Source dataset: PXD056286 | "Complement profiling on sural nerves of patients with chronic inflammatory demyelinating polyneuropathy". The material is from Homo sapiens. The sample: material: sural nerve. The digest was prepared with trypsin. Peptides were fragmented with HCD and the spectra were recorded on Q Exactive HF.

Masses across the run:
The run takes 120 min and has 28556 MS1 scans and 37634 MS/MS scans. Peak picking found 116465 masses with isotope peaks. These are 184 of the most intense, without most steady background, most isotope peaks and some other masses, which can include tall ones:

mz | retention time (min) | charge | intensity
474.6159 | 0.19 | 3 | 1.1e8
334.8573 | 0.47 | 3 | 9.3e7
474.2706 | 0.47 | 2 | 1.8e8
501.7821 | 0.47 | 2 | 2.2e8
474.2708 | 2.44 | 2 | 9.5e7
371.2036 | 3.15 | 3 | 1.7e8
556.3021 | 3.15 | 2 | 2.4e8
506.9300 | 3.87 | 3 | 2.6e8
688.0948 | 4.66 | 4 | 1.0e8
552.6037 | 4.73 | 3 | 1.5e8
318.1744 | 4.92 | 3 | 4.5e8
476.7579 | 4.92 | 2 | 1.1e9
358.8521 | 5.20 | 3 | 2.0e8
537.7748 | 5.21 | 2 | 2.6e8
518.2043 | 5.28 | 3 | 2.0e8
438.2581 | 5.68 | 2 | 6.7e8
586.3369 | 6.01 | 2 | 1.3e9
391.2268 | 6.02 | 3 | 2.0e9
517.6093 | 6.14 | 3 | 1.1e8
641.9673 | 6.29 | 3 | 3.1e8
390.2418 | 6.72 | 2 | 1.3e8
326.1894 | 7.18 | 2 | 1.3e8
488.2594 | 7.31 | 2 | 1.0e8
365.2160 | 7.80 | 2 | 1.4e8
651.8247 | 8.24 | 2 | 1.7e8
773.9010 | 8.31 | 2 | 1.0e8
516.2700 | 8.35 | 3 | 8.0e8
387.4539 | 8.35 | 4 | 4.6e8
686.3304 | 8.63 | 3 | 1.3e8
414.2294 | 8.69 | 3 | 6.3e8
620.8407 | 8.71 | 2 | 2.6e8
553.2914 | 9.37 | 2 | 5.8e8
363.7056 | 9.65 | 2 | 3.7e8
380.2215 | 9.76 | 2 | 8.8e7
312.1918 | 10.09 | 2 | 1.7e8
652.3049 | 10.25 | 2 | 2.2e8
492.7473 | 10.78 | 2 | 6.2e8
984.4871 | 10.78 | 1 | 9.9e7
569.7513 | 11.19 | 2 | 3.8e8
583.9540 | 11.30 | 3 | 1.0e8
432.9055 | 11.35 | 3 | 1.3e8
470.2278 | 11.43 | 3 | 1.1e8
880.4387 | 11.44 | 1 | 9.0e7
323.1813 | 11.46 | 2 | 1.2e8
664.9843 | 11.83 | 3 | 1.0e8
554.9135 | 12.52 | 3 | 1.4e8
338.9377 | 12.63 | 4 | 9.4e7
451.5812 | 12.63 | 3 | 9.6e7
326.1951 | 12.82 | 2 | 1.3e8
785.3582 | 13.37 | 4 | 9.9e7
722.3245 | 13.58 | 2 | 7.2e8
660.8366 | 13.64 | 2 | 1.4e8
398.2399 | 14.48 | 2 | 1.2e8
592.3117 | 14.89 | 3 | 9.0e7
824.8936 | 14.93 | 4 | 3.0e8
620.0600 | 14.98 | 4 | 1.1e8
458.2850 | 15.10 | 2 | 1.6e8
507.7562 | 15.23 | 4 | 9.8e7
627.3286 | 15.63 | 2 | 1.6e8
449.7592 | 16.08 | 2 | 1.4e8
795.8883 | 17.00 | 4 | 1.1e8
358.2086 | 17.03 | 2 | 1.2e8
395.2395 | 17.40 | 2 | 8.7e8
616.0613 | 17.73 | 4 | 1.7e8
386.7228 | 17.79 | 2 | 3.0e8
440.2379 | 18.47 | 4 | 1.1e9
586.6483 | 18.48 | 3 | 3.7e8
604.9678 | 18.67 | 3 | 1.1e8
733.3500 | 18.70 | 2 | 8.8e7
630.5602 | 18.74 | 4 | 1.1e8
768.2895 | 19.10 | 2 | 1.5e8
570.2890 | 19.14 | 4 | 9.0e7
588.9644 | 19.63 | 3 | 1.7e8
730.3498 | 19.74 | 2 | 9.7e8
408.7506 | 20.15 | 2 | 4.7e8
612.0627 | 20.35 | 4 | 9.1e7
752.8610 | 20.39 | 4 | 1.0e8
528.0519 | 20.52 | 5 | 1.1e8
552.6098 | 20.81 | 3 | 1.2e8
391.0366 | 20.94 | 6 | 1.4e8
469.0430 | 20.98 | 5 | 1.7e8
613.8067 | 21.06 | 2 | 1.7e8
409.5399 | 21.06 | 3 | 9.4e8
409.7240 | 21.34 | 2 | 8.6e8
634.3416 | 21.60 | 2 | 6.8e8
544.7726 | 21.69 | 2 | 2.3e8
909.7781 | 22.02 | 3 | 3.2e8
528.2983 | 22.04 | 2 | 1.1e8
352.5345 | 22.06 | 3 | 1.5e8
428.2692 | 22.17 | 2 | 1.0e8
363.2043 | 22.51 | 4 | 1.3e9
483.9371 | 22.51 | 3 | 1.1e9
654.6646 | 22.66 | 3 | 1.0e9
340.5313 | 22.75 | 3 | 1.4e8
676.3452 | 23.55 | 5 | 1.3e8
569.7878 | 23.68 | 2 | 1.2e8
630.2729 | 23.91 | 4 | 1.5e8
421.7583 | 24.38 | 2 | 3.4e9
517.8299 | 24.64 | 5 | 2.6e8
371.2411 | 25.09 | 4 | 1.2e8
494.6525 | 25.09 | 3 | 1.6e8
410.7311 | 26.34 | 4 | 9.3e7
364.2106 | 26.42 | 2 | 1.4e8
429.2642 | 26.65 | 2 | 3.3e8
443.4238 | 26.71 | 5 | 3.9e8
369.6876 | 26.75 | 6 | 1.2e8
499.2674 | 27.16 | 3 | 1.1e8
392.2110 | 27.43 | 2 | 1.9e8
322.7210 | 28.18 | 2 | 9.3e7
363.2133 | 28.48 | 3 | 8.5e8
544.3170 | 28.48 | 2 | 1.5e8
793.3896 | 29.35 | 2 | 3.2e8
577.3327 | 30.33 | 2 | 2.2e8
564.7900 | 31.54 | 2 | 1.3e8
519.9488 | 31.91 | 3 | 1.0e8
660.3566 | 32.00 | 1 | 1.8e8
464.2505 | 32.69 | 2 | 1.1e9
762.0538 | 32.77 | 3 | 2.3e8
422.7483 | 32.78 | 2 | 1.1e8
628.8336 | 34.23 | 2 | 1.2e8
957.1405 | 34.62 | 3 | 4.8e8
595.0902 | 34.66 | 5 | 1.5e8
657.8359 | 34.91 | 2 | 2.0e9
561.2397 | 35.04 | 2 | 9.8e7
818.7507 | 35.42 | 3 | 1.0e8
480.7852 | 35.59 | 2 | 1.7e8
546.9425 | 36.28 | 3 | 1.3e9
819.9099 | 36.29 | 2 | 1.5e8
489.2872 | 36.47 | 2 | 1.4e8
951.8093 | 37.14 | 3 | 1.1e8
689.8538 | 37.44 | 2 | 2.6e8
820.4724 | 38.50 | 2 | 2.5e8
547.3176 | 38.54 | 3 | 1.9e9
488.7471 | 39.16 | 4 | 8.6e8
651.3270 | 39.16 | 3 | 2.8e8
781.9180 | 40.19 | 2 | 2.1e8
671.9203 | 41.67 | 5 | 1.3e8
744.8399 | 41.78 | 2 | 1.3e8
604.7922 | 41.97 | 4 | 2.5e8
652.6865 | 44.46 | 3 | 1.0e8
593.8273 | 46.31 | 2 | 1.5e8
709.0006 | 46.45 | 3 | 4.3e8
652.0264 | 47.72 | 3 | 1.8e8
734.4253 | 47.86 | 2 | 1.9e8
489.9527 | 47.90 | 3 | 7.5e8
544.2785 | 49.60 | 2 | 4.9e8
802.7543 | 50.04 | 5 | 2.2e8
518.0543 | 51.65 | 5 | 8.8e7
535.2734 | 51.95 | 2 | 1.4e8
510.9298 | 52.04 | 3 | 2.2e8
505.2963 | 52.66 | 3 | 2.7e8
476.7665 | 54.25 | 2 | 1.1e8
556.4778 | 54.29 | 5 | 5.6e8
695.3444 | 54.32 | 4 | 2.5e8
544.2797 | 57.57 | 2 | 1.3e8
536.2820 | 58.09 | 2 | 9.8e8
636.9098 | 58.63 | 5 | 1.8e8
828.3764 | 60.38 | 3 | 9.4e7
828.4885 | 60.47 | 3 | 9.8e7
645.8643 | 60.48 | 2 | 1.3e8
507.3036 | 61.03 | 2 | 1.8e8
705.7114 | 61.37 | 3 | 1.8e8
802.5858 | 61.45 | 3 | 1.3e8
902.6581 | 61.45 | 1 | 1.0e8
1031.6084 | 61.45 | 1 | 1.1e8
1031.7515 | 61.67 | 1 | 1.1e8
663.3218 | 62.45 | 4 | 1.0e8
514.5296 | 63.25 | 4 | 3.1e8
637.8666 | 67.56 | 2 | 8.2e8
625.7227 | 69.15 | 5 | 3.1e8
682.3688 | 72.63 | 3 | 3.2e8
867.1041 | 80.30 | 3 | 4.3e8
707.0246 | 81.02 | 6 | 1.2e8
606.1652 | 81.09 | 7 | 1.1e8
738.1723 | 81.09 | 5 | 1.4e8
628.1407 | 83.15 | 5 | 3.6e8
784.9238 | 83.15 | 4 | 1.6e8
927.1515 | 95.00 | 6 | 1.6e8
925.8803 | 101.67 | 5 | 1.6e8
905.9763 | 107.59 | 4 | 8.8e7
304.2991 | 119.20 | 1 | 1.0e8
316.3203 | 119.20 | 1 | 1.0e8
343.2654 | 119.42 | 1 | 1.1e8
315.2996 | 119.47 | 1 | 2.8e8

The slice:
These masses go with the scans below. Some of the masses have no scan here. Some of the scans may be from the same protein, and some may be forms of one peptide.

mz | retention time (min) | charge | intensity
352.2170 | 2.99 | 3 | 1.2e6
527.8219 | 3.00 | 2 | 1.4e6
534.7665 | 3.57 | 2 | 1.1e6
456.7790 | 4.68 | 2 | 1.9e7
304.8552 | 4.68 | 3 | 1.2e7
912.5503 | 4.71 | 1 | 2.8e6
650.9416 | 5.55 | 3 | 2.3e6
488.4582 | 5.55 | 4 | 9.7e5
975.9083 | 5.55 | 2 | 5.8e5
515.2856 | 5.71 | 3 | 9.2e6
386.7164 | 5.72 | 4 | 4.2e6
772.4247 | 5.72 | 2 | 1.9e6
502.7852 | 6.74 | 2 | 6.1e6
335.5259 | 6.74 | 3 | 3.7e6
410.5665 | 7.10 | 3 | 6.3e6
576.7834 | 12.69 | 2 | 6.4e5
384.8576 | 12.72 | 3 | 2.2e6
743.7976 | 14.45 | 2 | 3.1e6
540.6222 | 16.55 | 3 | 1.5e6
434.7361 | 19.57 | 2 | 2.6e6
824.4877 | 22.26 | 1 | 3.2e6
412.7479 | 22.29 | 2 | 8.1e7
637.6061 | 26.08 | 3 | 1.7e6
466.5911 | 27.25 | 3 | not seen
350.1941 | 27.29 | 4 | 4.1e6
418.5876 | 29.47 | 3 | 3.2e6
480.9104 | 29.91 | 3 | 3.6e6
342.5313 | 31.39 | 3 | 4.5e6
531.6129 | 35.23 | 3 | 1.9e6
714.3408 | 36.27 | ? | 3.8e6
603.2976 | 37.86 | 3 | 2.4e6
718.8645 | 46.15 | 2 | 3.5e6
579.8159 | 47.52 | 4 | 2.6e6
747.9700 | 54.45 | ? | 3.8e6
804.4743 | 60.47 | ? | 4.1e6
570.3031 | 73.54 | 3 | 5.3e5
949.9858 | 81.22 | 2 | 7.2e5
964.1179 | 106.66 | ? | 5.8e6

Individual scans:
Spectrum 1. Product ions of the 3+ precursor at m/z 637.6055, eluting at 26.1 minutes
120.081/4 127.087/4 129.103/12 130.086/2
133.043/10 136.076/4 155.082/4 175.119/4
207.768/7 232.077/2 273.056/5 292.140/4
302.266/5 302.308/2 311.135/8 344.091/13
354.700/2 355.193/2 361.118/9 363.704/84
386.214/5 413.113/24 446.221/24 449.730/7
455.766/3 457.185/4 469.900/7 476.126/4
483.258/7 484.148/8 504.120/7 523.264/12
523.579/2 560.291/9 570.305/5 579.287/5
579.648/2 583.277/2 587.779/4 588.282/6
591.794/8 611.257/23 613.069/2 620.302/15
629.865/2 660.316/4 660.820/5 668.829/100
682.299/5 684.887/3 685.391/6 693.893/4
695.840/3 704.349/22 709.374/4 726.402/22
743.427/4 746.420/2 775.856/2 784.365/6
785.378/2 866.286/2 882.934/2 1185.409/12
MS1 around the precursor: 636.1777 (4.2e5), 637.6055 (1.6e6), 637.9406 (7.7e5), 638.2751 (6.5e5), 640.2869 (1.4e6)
Candidate sequences:
1. C[+39.9949]EAC[+57.0215]APGHFGDPSRPGGR (prob. 0.75)
Protein: Laminin subunit beta-2 (LAMB2, P55268), if the peptide is right
Annotated peaks:
120.081  imm. F
127.087  int PG-CO
133.043  imm. C(cam)
155.082  int PG
175.119  y1
232.077  int AC[+57.0215]
273.056  b2
292.140  int PGH
344.091  b3
354.700  y7-H2O++
355.193  y7-NH3++
361.118  int EAC[+57.0215]
363.704  y7++
386.214  y4
449.730  y9++
457.185  int HFGD
476.126  a4
504.120  b4
523.264  y10++
583.277  y11-NH3++
591.794  y11++
611.257  int PGHFGD
620.302  y12++
660.316  y13-NH3++
660.820  y13-NH3++ isotope
668.829  y13++
695.840  y14-NH3++
704.349  y14++
709.374  y7-NH3
726.402  y7
775.856  y15-NH3++
784.365  y15++
866.286  b8
1185.409  b11

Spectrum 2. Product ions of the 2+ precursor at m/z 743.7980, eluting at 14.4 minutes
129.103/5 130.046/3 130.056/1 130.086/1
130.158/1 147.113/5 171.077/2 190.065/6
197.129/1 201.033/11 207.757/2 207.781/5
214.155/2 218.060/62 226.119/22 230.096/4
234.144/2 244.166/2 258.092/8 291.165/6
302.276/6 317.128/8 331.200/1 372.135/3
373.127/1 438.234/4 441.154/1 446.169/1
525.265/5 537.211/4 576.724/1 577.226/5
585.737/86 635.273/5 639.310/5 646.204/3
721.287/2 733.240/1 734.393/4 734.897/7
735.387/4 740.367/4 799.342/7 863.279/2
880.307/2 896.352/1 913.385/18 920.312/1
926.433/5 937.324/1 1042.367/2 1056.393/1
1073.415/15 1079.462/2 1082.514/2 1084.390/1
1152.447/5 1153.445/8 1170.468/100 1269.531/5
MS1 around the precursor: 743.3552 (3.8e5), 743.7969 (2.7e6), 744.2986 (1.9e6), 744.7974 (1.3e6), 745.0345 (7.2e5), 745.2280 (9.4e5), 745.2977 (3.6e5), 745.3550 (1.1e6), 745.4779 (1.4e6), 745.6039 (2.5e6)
Candidate sequences:
1. GC[+57.0215]VPC[+57.0215]NC[+57.0215]NSFGSK (prob. 0.99)
Protein: Laminin subunit alpha-2 (LAMA2, P24043)
Annotated peaks:
129.103  y1-H2O
130.086  y1-NH3
147.113  y1
190.065  a2
197.129  int VP
218.060  b2
230.096  int PC[+57.0215]-CO
234.144  y2
258.092  int PC[+57.0215]
291.165  y3
317.128  b3
372.135  int PC[+57.0215]N
438.234  y4
525.265  y5
537.211  y9++
577.226  y10-NH3++
585.737  y10++
635.273  y11++
639.310  y6
646.204  int PC[+57.0215]NC[+57.0215]N
733.240  int PC[+57.0215]NC[+57.0215]NS
799.342  y7
896.352  y8-NH3
913.385  y8
1056.393  y9-NH3
1073.415  y9
1152.447  y10-H2O
1153.445  y10-NH3
1170.468  y10
1269.531  y11

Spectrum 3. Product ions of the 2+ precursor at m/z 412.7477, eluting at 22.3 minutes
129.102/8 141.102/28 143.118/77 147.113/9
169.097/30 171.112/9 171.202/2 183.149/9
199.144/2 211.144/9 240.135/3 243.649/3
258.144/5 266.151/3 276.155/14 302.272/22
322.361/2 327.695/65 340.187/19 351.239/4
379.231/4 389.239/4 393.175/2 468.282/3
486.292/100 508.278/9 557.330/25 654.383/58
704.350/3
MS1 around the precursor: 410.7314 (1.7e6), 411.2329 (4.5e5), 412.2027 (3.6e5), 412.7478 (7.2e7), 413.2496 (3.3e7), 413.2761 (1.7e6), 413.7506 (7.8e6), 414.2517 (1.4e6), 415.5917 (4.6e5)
Candidate sequences:
1. GLPAPIEK (prob. 0.99)
Protein: Immunoglobulin heavy constant gamma 2 (IGHG2, P01859) (or a close relative)
Annotated peaks:
129.102  y1-H2O
141.102  int PA-CO
143.118  a2
147.113  y1
169.097  int PA
171.112  b2
183.149  int LP-CO
211.144  int LP
243.649  y4++
258.144  y2-H2O
266.151  int PAP
276.155  y2
327.695  y6++
340.187  int PIE
379.231  int LPAP
389.239  y3
468.282  y4-H2O
486.292  y4
508.278  int PAPIE
557.330  y5
654.383  y6

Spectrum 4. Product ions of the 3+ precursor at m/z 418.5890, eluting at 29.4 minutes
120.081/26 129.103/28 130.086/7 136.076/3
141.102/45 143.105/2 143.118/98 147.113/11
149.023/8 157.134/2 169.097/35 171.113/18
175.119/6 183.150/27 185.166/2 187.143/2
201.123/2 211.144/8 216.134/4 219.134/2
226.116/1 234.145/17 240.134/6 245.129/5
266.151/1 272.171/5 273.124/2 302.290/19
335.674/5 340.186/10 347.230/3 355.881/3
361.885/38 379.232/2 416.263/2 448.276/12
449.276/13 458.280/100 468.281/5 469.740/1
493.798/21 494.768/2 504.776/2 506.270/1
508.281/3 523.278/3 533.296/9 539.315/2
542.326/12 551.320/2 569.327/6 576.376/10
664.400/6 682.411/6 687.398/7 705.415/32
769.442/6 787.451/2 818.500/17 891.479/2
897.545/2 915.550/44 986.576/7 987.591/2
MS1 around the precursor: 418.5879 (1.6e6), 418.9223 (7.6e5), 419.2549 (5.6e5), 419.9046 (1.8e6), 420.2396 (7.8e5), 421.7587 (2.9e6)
Relative to scan 3, this peptide measures about 429.26 Da heavier. Shared peaks include that scan's b2 and y1. Moved by the same mass, divided by the ion's charge: scan 3's y2 to 705.415 (y6 here), y3 to 818.500 (y7 here), y4 to 915.550 (y8 here), y4++ to 458.280 (y8++ here), y6++ to 542.326 (y10++ here).
Candidate sequences:
1. GLPAPIEKTISK (prob. 0.99)
Protein: Immunoglobulin heavy constant gamma 2 (IGHG2, P01859)
Annotated peaks:
129.103  y1-H2O
130.086  y1-NH3
141.102  int PA-CO
143.118  a2
147.113  y1
169.097  int PA
171.113  b2
183.150  int LP-CO
201.123  int IS
211.144  int LP
216.134  y2-H2O
234.145  y2
266.151  int PAP
340.186  int PIE
347.230  y3
361.885  y10+++
379.232  int LPAP
448.276  y4
449.276  y8-H2O++
458.280  y8++
468.281  int PIEK
493.798  y9++
508.281  int PAPIE
542.326  y10++
569.327  int PIEKT
576.376  y5
682.411  int PIEKTI
687.398  y6-H2O
705.415  y6
818.500  y7
897.545  y8-H2O
915.550  y8

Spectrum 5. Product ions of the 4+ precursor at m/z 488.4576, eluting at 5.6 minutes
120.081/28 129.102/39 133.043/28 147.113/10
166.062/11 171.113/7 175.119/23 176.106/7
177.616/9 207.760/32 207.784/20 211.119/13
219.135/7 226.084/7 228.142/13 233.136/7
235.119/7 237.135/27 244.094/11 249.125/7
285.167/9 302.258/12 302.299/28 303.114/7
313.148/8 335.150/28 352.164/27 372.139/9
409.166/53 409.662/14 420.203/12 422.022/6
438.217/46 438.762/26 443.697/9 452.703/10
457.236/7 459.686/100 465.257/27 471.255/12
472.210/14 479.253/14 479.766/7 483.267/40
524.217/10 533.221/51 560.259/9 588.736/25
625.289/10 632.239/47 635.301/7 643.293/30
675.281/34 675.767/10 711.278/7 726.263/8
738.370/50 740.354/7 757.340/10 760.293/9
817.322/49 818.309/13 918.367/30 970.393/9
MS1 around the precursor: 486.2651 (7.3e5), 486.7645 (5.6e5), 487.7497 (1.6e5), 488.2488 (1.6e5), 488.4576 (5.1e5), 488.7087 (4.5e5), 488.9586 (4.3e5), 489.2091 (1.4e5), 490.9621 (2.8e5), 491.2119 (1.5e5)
Candidate sequences:
1. ARGPTC[+57.0215]NEFTGQC[+57.0215]HC[+57.0215]R (prob. 0.99)
Protein: Laminin subunit beta-2 (LAMB2, P55268)
Annotated peaks:
120.081  imm. F
133.043  imm. C(cam)
175.119  y1
211.119  b2-NH3
226.084  int NE-H2O
228.142  b2
233.136  b5-H2O++
244.094  int NE
249.125  int FT
285.167  b3
313.148  b6-H2O++
335.150  y2
372.139  y5-NH3++
409.166  y6++
443.697  b8++
459.686  y7++
465.257  b5-H2O
472.210  y3
483.267  b5
524.217  y8-H2O++
533.221  y8++
588.736  y9-H2O++
625.289  b6-H2O
632.239  y4
643.293  b6
726.263  y11-NH3++
757.340  b7
760.293  y5
817.322  y6
918.367  y7

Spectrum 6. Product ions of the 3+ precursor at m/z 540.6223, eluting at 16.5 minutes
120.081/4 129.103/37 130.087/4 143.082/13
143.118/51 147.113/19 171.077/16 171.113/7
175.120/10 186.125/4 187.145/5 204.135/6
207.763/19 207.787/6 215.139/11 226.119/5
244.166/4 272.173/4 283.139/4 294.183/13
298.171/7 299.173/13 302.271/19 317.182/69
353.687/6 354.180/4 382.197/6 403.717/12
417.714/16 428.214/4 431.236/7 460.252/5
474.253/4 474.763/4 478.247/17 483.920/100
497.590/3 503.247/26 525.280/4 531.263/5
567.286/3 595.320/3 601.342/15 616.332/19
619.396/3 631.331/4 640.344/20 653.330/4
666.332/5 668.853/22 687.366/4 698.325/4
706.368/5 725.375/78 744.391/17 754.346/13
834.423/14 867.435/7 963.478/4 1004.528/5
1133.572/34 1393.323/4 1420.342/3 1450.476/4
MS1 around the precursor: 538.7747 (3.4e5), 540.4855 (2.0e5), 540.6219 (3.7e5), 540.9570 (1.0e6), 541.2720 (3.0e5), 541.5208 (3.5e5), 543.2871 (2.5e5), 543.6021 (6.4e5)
Candidate sequences:
1. GLP[+15.9949]GPRGPQGALGEP[+15.9949]GK (prob. 0.75)
Protein: Collagen alpha-2(VI) chain (COL6A2, P12110), if the peptide is right
Annotated peaks:
129.103  y1-H2O
130.087  y1-NH3
143.082  int P[+15.9949]G-CO
143.118  a2
147.113  y1
171.077  int P[+15.9949]G
171.113  b2
186.125  y2-H2O
204.135  y2
226.119  int PQ
283.139  int GPQ
299.173  y3-H2O
317.182  y3
354.180  int PQGA
428.214  y4-H2O
483.920  y15+++
503.247  y5
616.332  y6
631.331  y13-H2O++
640.344  y13++
668.853  y14++
687.366  y7
725.375  y15++
744.391  y8
1004.528  b11

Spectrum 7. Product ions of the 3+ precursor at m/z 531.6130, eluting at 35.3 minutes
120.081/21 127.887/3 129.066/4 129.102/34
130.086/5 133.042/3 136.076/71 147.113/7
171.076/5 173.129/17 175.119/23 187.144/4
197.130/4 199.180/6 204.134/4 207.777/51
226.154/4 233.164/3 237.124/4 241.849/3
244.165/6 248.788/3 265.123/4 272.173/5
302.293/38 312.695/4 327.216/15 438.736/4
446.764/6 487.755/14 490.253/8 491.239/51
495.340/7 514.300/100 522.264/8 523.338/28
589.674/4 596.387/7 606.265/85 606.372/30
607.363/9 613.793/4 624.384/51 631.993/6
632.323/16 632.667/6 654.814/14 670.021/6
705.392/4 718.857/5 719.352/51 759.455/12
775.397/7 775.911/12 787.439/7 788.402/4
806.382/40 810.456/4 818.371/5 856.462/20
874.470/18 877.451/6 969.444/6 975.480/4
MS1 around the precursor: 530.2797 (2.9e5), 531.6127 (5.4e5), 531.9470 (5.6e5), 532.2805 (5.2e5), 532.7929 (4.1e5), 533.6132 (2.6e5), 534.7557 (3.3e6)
Candidate sequences:
1. RIGPVTYSIDGC[+57.0215]VR (prob. 0.99)
Protein: Laminin subunit alpha-2 (LAMA2, P24043)
Annotated peaks:
133.042  imm. C(cam)
136.076  imm. Y
175.119  y1
197.130  int PV
312.695  b6++
327.216  b3
491.239  y4
495.340  a5
523.338  b5
596.387  a6
606.265  y5
606.372  b6-H2O
607.363  b6-NH3
624.384  b6
718.857  y13++
719.352  y6
759.455  a7
787.439  b7
806.382  y7
856.462  b8-H2O
874.470  b8
969.444  y8

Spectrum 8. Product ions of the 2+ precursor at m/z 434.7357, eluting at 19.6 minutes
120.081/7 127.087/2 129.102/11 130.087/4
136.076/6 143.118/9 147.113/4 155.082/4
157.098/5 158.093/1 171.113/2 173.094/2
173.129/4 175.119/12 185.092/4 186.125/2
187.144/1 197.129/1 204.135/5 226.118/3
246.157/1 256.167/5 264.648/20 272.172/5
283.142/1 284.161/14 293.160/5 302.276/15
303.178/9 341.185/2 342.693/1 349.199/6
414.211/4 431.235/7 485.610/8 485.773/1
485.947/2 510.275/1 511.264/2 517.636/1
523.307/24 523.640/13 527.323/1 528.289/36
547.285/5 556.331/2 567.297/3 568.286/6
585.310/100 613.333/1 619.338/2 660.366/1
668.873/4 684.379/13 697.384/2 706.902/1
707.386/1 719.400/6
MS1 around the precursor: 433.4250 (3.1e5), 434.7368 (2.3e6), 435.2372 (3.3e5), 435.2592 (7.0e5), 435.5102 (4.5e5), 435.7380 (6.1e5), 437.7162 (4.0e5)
Candidate sequences:
1. VPSPGQQR (prob. 0.65)
2. VPSGPQQR (prob. 0.30)
Protein: Adenomatous polyposis coli protein 2 (APC2, O95996), if the peptide is right
Annotated peaks, assuming the first:
158.093  y1-NH3
175.119  y1
197.129  b2
256.167  a3
283.142  int PGQ
284.161  b3
293.160  y5++
303.178  y2
414.211  y3-NH3
431.235  y3
568.286  y5-NH3
585.310  y5

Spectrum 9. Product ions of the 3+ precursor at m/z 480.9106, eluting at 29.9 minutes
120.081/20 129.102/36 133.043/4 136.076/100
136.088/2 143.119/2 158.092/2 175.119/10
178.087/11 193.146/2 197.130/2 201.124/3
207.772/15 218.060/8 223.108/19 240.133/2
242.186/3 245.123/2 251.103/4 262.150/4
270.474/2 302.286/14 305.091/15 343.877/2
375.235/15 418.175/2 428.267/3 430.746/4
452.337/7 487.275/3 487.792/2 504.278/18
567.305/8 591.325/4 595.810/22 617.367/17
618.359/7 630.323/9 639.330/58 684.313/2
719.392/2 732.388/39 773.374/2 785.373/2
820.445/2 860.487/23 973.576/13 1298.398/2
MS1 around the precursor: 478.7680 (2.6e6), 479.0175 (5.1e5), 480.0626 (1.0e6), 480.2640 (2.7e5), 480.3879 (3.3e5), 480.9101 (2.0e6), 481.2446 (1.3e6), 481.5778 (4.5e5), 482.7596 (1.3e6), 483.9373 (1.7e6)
Candidate sequences:
1. YSGC[+57.0215]LKDIEISR (prob. 0.99)
Protein: Laminin subunit alpha-2 (LAMA2, P24043)
Annotated peaks:
133.043  imm. C(cam)
136.076  imm. Y
158.092  y1-NH3
175.119  y1
201.124  int IS
218.060  int GC[+57.0215]
223.108  a2
242.186  int LK
245.123  y2-NH3
251.103  b2
262.150  y2
305.091  int SGC[+57.0215]
375.235  y3
418.175  int SGC[+57.0215]L
430.746  y7++
504.278  y4
567.305  y9++
595.810  y10++
617.367  y5
630.323  y11-H2O++
639.330  y11++
732.388  y6
860.487  y7
973.576  y8

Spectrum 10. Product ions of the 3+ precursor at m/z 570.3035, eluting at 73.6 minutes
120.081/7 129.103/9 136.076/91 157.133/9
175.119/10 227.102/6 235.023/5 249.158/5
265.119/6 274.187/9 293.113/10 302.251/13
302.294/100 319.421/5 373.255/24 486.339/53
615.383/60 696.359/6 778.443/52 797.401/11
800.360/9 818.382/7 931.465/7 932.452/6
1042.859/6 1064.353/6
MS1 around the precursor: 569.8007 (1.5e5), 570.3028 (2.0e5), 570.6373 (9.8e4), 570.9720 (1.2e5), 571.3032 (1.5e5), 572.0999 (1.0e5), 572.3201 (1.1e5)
Candidate sequences:
1. EKYYYALYELVVR (prob. 0.99)
Protein: Laminin subunit beta-2 (LAMB2, P55268)
Annotated peaks:
136.076  imm. Y
175.119  y1
265.119  int YE-CO
274.187  y2
293.113  int YE
373.255  y3
486.339  y4
615.383  y5
778.443  y6
800.360  b6-H2O
818.382  b6
931.465  b7

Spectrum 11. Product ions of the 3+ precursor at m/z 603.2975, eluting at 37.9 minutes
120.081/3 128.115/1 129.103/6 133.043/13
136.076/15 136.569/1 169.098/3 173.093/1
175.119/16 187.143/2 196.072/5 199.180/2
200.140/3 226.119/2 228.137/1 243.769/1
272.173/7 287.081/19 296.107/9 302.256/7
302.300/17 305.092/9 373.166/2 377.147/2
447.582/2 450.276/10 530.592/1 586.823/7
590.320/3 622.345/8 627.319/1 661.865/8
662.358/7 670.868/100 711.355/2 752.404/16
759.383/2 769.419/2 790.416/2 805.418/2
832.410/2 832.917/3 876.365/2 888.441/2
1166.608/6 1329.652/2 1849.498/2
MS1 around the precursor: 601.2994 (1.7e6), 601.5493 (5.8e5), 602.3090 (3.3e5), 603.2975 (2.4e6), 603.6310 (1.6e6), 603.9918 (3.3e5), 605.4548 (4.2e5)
Candidate sequences:
1. GSC[+57.0215]YPATGDLLVGRADR (prob. 0.90)
Protein: Laminin subunit beta-2 (LAMB2, P55268)
Annotated peaks:
133.043  imm. C(cam)
136.076  imm. Y
136.569  y2-H2O++
169.098  int PA
173.093  int AT
175.119  y1
287.081  b3-H2O
305.092  b3
450.276  y8++
586.823  y11++
622.345  y12++
661.865  y13-H2O++
662.358  y13-NH3++
670.868  y13++
752.404  y14++
832.410  y15++
832.917  y15++ isotope

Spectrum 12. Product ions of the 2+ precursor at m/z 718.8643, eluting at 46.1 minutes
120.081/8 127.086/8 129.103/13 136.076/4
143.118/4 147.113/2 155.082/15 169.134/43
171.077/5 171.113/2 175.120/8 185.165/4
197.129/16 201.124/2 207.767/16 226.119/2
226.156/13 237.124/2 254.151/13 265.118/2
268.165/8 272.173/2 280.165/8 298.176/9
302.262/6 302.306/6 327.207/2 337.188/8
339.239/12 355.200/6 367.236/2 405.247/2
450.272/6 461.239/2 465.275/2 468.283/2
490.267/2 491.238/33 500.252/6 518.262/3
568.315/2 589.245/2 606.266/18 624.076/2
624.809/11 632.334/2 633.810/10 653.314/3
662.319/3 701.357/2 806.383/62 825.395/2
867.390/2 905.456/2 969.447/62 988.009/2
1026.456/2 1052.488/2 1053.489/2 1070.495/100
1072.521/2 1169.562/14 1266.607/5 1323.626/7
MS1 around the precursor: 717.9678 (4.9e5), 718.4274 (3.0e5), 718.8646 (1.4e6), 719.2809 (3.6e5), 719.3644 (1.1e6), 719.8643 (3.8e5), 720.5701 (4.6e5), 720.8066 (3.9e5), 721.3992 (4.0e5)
Compared with scan 7, the neutral mass is about 156.10 Da lighter. Recurring here: scan 7's y1, y4, y5, y7 and y8. Shifted by that mass: that scan's b3 to 171.113 (b2 here), b5 to 367.236 (b4 here), b6 to 468.283 (b5 here).
Candidate sequences:
1. IGPVTYSIDGC[+57.0215]VR (prob. 0.99)
Protein: Laminin subunit alpha-2 (LAMA2, P24043)
Annotated peaks:
127.086  int GP-CO
136.076  imm. Y
143.118  a2
155.082  int GP
169.134  int PV-CO
171.113  b2
175.120  y1
197.129  int PV
201.124  int VT
237.124  int TY-CO
254.151  int GPV
265.118  int TY
268.165  b3
280.165  int PVT-H2O
298.176  int PVT
339.239  a4
355.200  int GPVT
367.236  b4
450.272  b5-H2O
461.239  int PVTY
468.283  b5
491.238  y4
589.245  y5-NH3
606.266  y5
624.809  y11-H2O++
633.810  y11++
653.314  y12-H2O++
662.319  y12++
806.383  y7
969.447  y8
1052.488  y9-H2O
1053.489  y9-H2O isotope
1070.495  y9
1169.562  y10
1266.607  y11
1323.626  y12

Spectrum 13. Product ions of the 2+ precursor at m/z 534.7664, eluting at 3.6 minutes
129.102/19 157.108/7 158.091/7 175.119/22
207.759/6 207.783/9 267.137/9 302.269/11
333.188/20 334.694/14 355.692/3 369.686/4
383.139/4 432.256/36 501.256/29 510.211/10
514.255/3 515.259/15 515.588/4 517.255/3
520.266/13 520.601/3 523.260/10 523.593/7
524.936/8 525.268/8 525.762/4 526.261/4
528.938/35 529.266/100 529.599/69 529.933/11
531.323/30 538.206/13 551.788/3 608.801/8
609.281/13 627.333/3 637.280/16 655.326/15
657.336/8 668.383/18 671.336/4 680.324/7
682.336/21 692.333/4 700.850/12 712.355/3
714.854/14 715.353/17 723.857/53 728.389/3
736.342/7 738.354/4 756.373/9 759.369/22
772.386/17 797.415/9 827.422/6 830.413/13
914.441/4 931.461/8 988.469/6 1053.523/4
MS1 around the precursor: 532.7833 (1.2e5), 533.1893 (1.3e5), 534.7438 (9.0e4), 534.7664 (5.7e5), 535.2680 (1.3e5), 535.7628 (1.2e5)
Candidate sequences:
1. C[+39.9949]KEHVVGTR (prob. 0.75)
Protein: Laminin subunit beta-2 (LAMB2, P55268), if the peptide is right
Annotated peaks:
157.108  y1-H2O
158.091  y1-NH3
175.119  y1
333.188  y3
334.694  y6++
383.139  b3-H2O
432.256  y4
510.211  a4
525.762  p-H2O++
526.261  p-H2O++ isotope
531.323  y5
538.206  b4
609.281  a5
637.280  b5
668.383  y6
736.342  b6

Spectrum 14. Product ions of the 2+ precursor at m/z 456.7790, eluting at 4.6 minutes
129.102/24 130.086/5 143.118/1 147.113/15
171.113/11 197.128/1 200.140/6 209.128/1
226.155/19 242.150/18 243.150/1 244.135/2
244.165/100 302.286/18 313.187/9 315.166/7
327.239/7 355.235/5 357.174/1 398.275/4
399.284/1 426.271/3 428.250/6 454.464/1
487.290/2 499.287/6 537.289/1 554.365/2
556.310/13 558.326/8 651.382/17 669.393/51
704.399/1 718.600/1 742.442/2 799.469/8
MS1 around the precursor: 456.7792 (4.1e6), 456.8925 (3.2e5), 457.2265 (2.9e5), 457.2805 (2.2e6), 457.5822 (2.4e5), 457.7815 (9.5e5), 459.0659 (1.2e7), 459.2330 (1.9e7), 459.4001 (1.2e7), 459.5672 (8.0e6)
Candidate sequences:
1. LGAIAKDPK (prob. 0.99)
Protein: Collagen alpha-2(VI) chain (COL6A2, P12110)
Annotated peaks:
129.102  y1-H2O
130.086  y1-NH3
143.118  a2
147.113  y1
171.113  b2
200.140  int AK
226.155  y2-H2O
242.150  b3
244.165  y2
313.187  int GAIA
315.166  int AKD
327.239  a4
355.235  b4
398.275  a5
426.271  b5
428.250  int IAKD
487.290  y4
554.365  b6
558.326  y5
651.382  b7-H2O
669.393  b7
742.442  y7
799.469  y8

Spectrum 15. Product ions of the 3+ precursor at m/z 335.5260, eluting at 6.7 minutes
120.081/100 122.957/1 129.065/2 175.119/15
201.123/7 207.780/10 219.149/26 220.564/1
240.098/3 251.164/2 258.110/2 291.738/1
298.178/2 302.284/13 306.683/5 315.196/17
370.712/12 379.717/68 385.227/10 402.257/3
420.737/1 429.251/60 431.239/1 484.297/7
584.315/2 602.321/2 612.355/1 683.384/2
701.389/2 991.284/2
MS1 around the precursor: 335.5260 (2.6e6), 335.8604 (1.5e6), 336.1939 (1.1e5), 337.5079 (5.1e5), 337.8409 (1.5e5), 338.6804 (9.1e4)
Candidate sequences:
1. FVEQVARR (prob. 0.99)
Protein: Collagen alpha-2(VI) chain (COL6A2, P12110)
Annotated peaks:
120.081  imm. F
175.119  y1
219.149  a2
240.098  int EQ-H2O
251.164  y4++
258.110  int EQ
306.683  y5-NH3++
315.196  y5++
370.712  y6-H2O++
379.717  y6++
385.227  y3-NH3
402.257  y3
420.737  y7-NH3++
429.251  y7++
484.297  y4-NH3
612.355  y5-NH3

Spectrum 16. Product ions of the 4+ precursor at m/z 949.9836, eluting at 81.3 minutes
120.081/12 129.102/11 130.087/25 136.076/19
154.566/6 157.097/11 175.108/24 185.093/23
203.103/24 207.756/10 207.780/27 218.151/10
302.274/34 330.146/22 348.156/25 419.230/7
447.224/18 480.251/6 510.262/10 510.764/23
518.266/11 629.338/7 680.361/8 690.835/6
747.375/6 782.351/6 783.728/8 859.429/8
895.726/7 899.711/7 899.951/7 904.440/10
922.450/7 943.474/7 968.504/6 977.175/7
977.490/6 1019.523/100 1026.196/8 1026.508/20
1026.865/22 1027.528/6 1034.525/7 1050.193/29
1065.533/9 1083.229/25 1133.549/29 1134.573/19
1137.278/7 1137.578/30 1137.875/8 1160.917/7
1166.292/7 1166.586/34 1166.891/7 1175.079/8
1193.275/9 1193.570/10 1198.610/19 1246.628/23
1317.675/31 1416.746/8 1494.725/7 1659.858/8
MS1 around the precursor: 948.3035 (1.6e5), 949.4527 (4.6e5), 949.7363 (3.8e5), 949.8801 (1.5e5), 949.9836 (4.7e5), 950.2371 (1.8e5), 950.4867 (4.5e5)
Candidate sequences:
1. TTPSYVAFTDTERLIGDAAKNQVALNPQNTVFDAK via the M+1 peak (prob. 0.40)
2. TTPSYVAFTDTERLIGDAAKN[+0.9840]QVALNPQNTVFDAK (prob. 0.30)
3. TTPSYVAFTDTERLIGDAAKNQ[+0.9840]VALNPQNTVFDAK (prob. 0.10)
Protein: Heat shock 70 kDa protein 1A (HSPA1A, P0DMV8), if the peptide is right
Annotated peaks, assuming the first:
120.081  imm. F
129.102  y1-H2O
130.087  y1-NH3
136.076  imm. Y
175.108  a2
185.093  b2-H2O
203.103  b2
218.151  y2
330.146  int PSY-H2O
348.156  int PSY
419.230  int VAFT
447.224  int PSYV
480.251  y4
510.262  y9++
510.764  y9++ isotope
680.361  y6
904.440  y8-H2O
922.450  y8
943.474  y26+++
977.175  y27+++
1019.523  y9
1026.196  y28+++
1133.549  y10
1198.610  y33+++
1246.628  y11
1317.675  y12
1416.746  y13

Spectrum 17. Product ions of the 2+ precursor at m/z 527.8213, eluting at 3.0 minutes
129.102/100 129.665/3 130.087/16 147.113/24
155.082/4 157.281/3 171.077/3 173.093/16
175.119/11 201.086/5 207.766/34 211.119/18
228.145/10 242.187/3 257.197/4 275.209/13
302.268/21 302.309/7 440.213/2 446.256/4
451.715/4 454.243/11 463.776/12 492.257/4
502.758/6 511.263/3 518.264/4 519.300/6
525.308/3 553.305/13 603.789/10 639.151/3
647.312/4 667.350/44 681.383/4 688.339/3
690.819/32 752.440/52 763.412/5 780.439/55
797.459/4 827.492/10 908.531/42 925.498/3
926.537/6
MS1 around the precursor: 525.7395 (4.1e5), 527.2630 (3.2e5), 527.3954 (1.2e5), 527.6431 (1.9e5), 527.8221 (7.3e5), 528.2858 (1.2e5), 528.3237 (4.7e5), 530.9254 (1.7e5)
Candidate sequences:
1. ARPEVNLKK (prob. 0.99)
Protein: Laminin subunit alpha-2 (LAMA2, P24043)
Annotated peaks:
129.102  y1-H2O
130.087  y1-NH3
147.113  y1
211.119  b2-NH3
228.145  b2
242.187  int LK
257.197  y2-H2O
275.209  y2
440.213  int PEVN
446.256  b8-NH3++
454.243  b4
519.300  p-NH3++
553.305  b5
667.350  b6
752.440  a7
763.412  b7-NH3
780.439  b7
827.492  y7
908.531  b8

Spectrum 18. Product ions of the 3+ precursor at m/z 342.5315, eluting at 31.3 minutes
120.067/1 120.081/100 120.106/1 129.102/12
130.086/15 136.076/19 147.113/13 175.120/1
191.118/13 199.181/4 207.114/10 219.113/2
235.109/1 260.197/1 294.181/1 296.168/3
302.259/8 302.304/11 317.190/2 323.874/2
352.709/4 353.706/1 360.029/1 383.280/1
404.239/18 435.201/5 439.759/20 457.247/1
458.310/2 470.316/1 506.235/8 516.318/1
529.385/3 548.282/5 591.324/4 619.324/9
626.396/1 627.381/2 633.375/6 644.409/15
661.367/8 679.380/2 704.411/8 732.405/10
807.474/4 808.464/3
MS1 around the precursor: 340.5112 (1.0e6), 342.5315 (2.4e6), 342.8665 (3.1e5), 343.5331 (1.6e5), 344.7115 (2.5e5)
Candidate sequences:
1. FAYDRLIK (prob. 0.99)
Protein: Collagen alpha-2(VI) chain (COL6A2, P12110)
Annotated peaks:
120.081  imm. F
129.102  y1-H2O
130.086  y1-NH3
136.076  imm. Y
147.113  y1
191.118  a2
207.114  int AY-CO
219.113  b2
235.109  int AY
260.197  y2
383.280  int RLI
404.239  y6++
435.201  int YDR
439.759  y7++
506.235  int AYDR
529.385  y4
548.282  int YDRL
626.396  y5-H2O
627.381  y5-NH3
644.409  y5
807.474  y6

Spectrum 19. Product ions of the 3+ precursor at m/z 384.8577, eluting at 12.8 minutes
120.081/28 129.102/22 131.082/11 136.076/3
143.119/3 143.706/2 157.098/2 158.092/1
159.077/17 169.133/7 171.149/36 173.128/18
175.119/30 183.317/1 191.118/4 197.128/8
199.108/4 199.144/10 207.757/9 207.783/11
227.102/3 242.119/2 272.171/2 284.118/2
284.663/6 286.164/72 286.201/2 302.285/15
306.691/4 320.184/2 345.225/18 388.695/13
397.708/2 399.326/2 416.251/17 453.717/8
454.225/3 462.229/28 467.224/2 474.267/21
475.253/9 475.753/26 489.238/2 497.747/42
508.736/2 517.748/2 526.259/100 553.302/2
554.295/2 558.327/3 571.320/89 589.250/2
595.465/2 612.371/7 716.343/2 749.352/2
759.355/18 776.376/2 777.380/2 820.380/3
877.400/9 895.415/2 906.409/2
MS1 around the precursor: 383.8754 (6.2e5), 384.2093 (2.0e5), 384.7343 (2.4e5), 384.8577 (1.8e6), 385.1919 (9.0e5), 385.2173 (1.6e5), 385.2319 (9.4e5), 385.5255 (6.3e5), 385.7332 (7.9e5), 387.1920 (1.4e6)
Candidate sequences:
1. TGAFGLRC[+57.0215]DR (prob. 0.99)
Protein: Laminin subunit beta-2 (LAMB2, P55268)
Annotated peaks:
120.081  imm. F
131.082  a2
158.092  y1-NH3
159.077  b2
175.119  y1
388.695  y6++
453.717  y7-NH3++
462.229  y7++
489.238  y8-NH3++
497.747  y8++
517.748  y9-NH3++
526.259  y9++
589.250  y4-NH3
759.355  y6-NH3
776.376  y6

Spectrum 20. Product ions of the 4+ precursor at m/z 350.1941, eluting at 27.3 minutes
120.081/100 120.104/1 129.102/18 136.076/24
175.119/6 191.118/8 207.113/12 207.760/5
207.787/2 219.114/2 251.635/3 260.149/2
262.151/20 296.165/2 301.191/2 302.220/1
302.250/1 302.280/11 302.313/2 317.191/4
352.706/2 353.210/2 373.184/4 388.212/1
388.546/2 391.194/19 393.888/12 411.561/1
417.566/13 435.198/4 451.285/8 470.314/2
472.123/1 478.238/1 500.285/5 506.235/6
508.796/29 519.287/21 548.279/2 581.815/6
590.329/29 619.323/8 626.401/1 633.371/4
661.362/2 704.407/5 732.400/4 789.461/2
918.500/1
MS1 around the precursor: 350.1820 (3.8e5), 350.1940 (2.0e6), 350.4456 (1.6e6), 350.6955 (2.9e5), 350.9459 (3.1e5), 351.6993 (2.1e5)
Against scan 18, this peptide measures about 372.17 Da heavier. The peaks in common include that scan's b2. Moved by the same mass, divided by the ion's charge: that scan's y1 to 519.287 (y4 here), y6++ to 590.329 (y9++ here).
Candidate sequences:
1. FAYDRLIKESR (prob. 0.99)
Protein: Collagen alpha-2(VI) chain (COL6A2, P12110)
Annotated peaks:
120.081  imm. F
136.076  imm. Y
175.119  y1
191.118  a2
219.114  b2
251.635  y4-NH3++
260.149  y4++
262.151  y2
301.191  y7+++
373.184  y3-H2O
391.194  y3
393.888  y9+++
417.566  y10+++
435.198  int YDR
451.285  y7++
500.285  y8-NH3++
506.235  int AYDR
508.796  y8++
519.287  y4
581.815  y9-NH3++
590.329  y9++

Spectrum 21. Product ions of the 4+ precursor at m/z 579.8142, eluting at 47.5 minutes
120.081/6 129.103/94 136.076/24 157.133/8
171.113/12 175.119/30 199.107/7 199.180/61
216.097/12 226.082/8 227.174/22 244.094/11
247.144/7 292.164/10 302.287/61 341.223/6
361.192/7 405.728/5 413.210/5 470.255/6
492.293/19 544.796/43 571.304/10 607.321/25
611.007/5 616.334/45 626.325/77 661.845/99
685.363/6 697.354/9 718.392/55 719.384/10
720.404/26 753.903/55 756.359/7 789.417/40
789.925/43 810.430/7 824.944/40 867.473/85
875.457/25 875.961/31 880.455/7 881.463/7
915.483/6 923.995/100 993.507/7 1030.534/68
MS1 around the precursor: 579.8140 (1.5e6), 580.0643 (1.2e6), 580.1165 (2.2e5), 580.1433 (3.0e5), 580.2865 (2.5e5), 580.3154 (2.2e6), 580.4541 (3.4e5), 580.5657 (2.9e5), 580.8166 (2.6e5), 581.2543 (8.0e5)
Candidate sequences:
1. IINEPTAAAIAYGLDRTGKGER (prob. 0.99)
Protein: Heat shock 70 kDa protein 1A (HSPA1A, P0DMV8)
Annotated peaks:
136.076  imm. Y
171.113  int GL
175.119  y1
199.107  int PT
199.180  a2
216.097  int NE-CO
226.082  int NE-H2O
227.174  b2
244.094  int NE
341.223  b3
470.255  b4
544.796  y10++
616.334  y18+++
626.325  y11++
661.845  y12++
697.354  y20+++
718.392  y13++
753.903  y14++
789.417  y15++
789.925  y15++ isotope
810.430  b8
824.944  y16++
875.457  y17++
875.961  y17++ isotope
881.463  b9
915.483  y18-NH3++
923.995  y18++

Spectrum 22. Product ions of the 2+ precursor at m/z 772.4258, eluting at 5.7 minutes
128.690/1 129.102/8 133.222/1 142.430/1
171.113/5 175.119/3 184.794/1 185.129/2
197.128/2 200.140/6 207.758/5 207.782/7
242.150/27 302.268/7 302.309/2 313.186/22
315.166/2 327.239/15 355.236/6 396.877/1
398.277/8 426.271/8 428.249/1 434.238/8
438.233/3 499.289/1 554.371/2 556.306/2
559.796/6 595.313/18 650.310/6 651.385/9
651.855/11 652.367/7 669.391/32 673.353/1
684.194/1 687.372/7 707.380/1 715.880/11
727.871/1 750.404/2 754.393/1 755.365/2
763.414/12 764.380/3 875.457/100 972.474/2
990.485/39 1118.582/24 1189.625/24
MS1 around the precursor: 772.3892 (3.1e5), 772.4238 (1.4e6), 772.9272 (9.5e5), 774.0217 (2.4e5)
Against scan 14, the neutral mass is about 631.29 Da heavier. Recurring here: that scan's b2, b3, b4, b5, b6 and b7. Shifted by that mass: that scan's y2 to 875.457 (y8 here), y4 to 1118.582 (y10 here), y5 to 1189.625 (y11 here).
Candidate sequences:
1. LGAIAKDPKSETGTR (prob. 0.99)
Protein: Collagen alpha-2(VI) chain (COL6A2, P12110)
Annotated peaks:
171.113  b2
175.119  y1
185.129  int AI
200.140  int AK
242.150  b3
313.186  int PKS
315.166  int AKD
327.239  a4
355.236  b4
398.277  a5
426.271  b5
428.249  int IAKD
434.238  y4
438.233  y8++
554.371  b6
559.796  y10++
595.313  y11++
650.310  y6
651.385  b7-H2O
651.855  y12++
652.367  b7-NH3
669.391  b7
687.372  y13++
715.880  y14++
763.414  p-H2O++
875.457  y8
972.474  y9-H2O
990.485  y9
1118.582  y10
1189.625  y11

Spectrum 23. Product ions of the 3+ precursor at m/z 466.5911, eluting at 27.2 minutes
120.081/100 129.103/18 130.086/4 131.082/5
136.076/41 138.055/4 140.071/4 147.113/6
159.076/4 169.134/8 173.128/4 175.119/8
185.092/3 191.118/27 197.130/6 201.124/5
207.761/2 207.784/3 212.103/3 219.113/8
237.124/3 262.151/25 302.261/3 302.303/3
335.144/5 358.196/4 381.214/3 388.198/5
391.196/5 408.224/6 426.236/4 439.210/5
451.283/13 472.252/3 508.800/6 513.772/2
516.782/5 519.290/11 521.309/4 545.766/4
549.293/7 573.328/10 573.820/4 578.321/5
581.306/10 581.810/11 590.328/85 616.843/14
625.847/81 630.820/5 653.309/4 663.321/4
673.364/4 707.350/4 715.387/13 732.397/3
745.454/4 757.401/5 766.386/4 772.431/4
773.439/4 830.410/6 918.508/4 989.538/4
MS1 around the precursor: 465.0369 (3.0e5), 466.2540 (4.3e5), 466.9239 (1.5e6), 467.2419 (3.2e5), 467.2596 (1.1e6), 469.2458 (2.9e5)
Same neutral mass as scan 20, in a different charge state and at about the same time. The peaks in common include that scan's b2, y1, y2, y3, y4, y7++, y8++ and y9++.
Candidate sequences:
1. FAYDRLIKESR (prob. 0.99)
Protein: Collagen alpha-2(VI) chain (COL6A2, P12110)
Annotated peaks:
120.081  imm. F
136.076  imm. Y
175.119  y1
191.118  a2
219.113  b2
262.151  y2
391.196  y3
451.283  y7++
508.800  y8++
519.290  y4
581.810  y9-NH3++
590.328  y9++
616.843  y10-H2O++
625.847  y10++
653.309  b5
745.454  y6
766.386  b6

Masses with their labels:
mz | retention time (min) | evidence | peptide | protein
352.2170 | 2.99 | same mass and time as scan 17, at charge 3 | ARPEVNLKK | LAMA2
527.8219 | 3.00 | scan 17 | ARPEVNLKK | LAMA2
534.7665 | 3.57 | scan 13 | C[+39.9949]KEHVVGTR (uncertain) | LAMB2, if the peptide is right
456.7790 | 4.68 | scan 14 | LGAIAKDPK | COL6A2
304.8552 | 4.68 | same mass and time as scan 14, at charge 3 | LGAIAKDPK | COL6A2
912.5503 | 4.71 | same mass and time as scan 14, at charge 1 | LGAIAKDPK | COL6A2
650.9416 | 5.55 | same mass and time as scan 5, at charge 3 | ARGPTC[+57.0215]NEFTGQC[+57.0215]HC[+57.0215]R | LAMB2
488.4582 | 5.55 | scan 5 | ARGPTC[+57.0215]NEFTGQC[+57.0215]HC[+57.0215]R | LAMB2
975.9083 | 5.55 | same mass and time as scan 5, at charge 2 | ARGPTC[+57.0215]NEFTGQC[+57.0215]HC[+57.0215]R | LAMB2
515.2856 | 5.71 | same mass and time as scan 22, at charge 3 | LGAIAKDPKSETGTR | COL6A2
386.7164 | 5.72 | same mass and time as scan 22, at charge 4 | LGAIAKDPKSETGTR | COL6A2
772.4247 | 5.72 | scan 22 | LGAIAKDPKSETGTR | COL6A2
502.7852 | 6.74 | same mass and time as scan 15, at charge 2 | FVEQVARR | COL6A2
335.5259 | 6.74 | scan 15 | FVEQVARR | COL6A2
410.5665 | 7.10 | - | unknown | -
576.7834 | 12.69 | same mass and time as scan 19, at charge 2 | TGAFGLRC[+57.0215]DR | LAMB2
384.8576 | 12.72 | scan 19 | TGAFGLRC[+57.0215]DR | LAMB2
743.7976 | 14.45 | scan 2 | GC[+57.0215]VPC[+57.0215]NC[+57.0215]NSFGSK | LAMA2
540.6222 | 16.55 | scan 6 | GLP[+15.9949]GPRGPQGALGEP[+15.9949]GK (uncertain) | COL6A2, if the peptide is right
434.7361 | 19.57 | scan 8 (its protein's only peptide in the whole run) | VPSPGQQR (uncertain) | APC2, if the peptide is right (rests on one peptide)
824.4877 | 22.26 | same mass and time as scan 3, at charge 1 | GLPAPIEK | IGHG2 (or a close relative)
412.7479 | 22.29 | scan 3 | GLPAPIEK | IGHG2 (or a close relative)
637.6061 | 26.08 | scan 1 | C[+39.9949]EAC[+57.0215]APGHFGDPSRPGGR (uncertain) | LAMB2, if the peptide is right
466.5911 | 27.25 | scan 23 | FAYDRLIKESR | COL6A2
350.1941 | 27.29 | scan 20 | FAYDRLIKESR | COL6A2
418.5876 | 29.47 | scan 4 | GLPAPIEKTISK | IGHG2
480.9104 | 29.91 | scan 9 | YSGC[+57.0215]LKDIEISR | LAMA2
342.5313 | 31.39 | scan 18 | FAYDRLIK | COL6A2
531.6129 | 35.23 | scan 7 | RIGPVTYSIDGC[+57.0215]VR | LAMA2
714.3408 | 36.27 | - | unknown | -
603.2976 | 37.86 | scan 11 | GSC[+57.0215]YPATGDLLVGRADR | LAMB2
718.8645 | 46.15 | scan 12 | IGPVTYSIDGC[+57.0215]VR | LAMA2
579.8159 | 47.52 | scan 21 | IINEPTAAAIAYGLDRTGKGER | HSPA1A
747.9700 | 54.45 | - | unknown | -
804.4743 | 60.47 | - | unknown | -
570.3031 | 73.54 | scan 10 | EKYYYALYELVVR | LAMB2
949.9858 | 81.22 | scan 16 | TTPSYVAFTDTERLIGDAAKNQVALNPQNTVFDAK via the M+1 peak (only a guess) | HSPA1A, if the peptide is right
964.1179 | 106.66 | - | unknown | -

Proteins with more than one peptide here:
- Scans 2, 7, 9, 12 and 17: 5 peptides of Laminin subunit alpha-2 (LAMA2, P24043). These scans cover residues 963-975, 2483-2503 and 2898-2911 of its 3122 residues.
- Scans 3 and 4: 2 peptides of Immunoglobulin heavy constant gamma 2 (IGHG2, P01859). These scans cover residues 206-217 of its 395 residues. 1 of the peptides could also come from a close relative.
- Scans 5, 10, 11 and 19: 4 peptides of Laminin subunit beta-2 (LAMB2, P55268). These scans cover residues 45-61, 268-280, 854-863 and 1102-1117 of its 1798 residues. Scans 1 and 13 may belong here too.
- Scans 14, 15, 18, 20, 22 and 23: 5 peptides of Collagen alpha-2(VI) chain (COL6A2, P12110). These scans cover residues 645-659, 709-719 and 855-862 of its 1019 residues. Scan 6 may belong here too.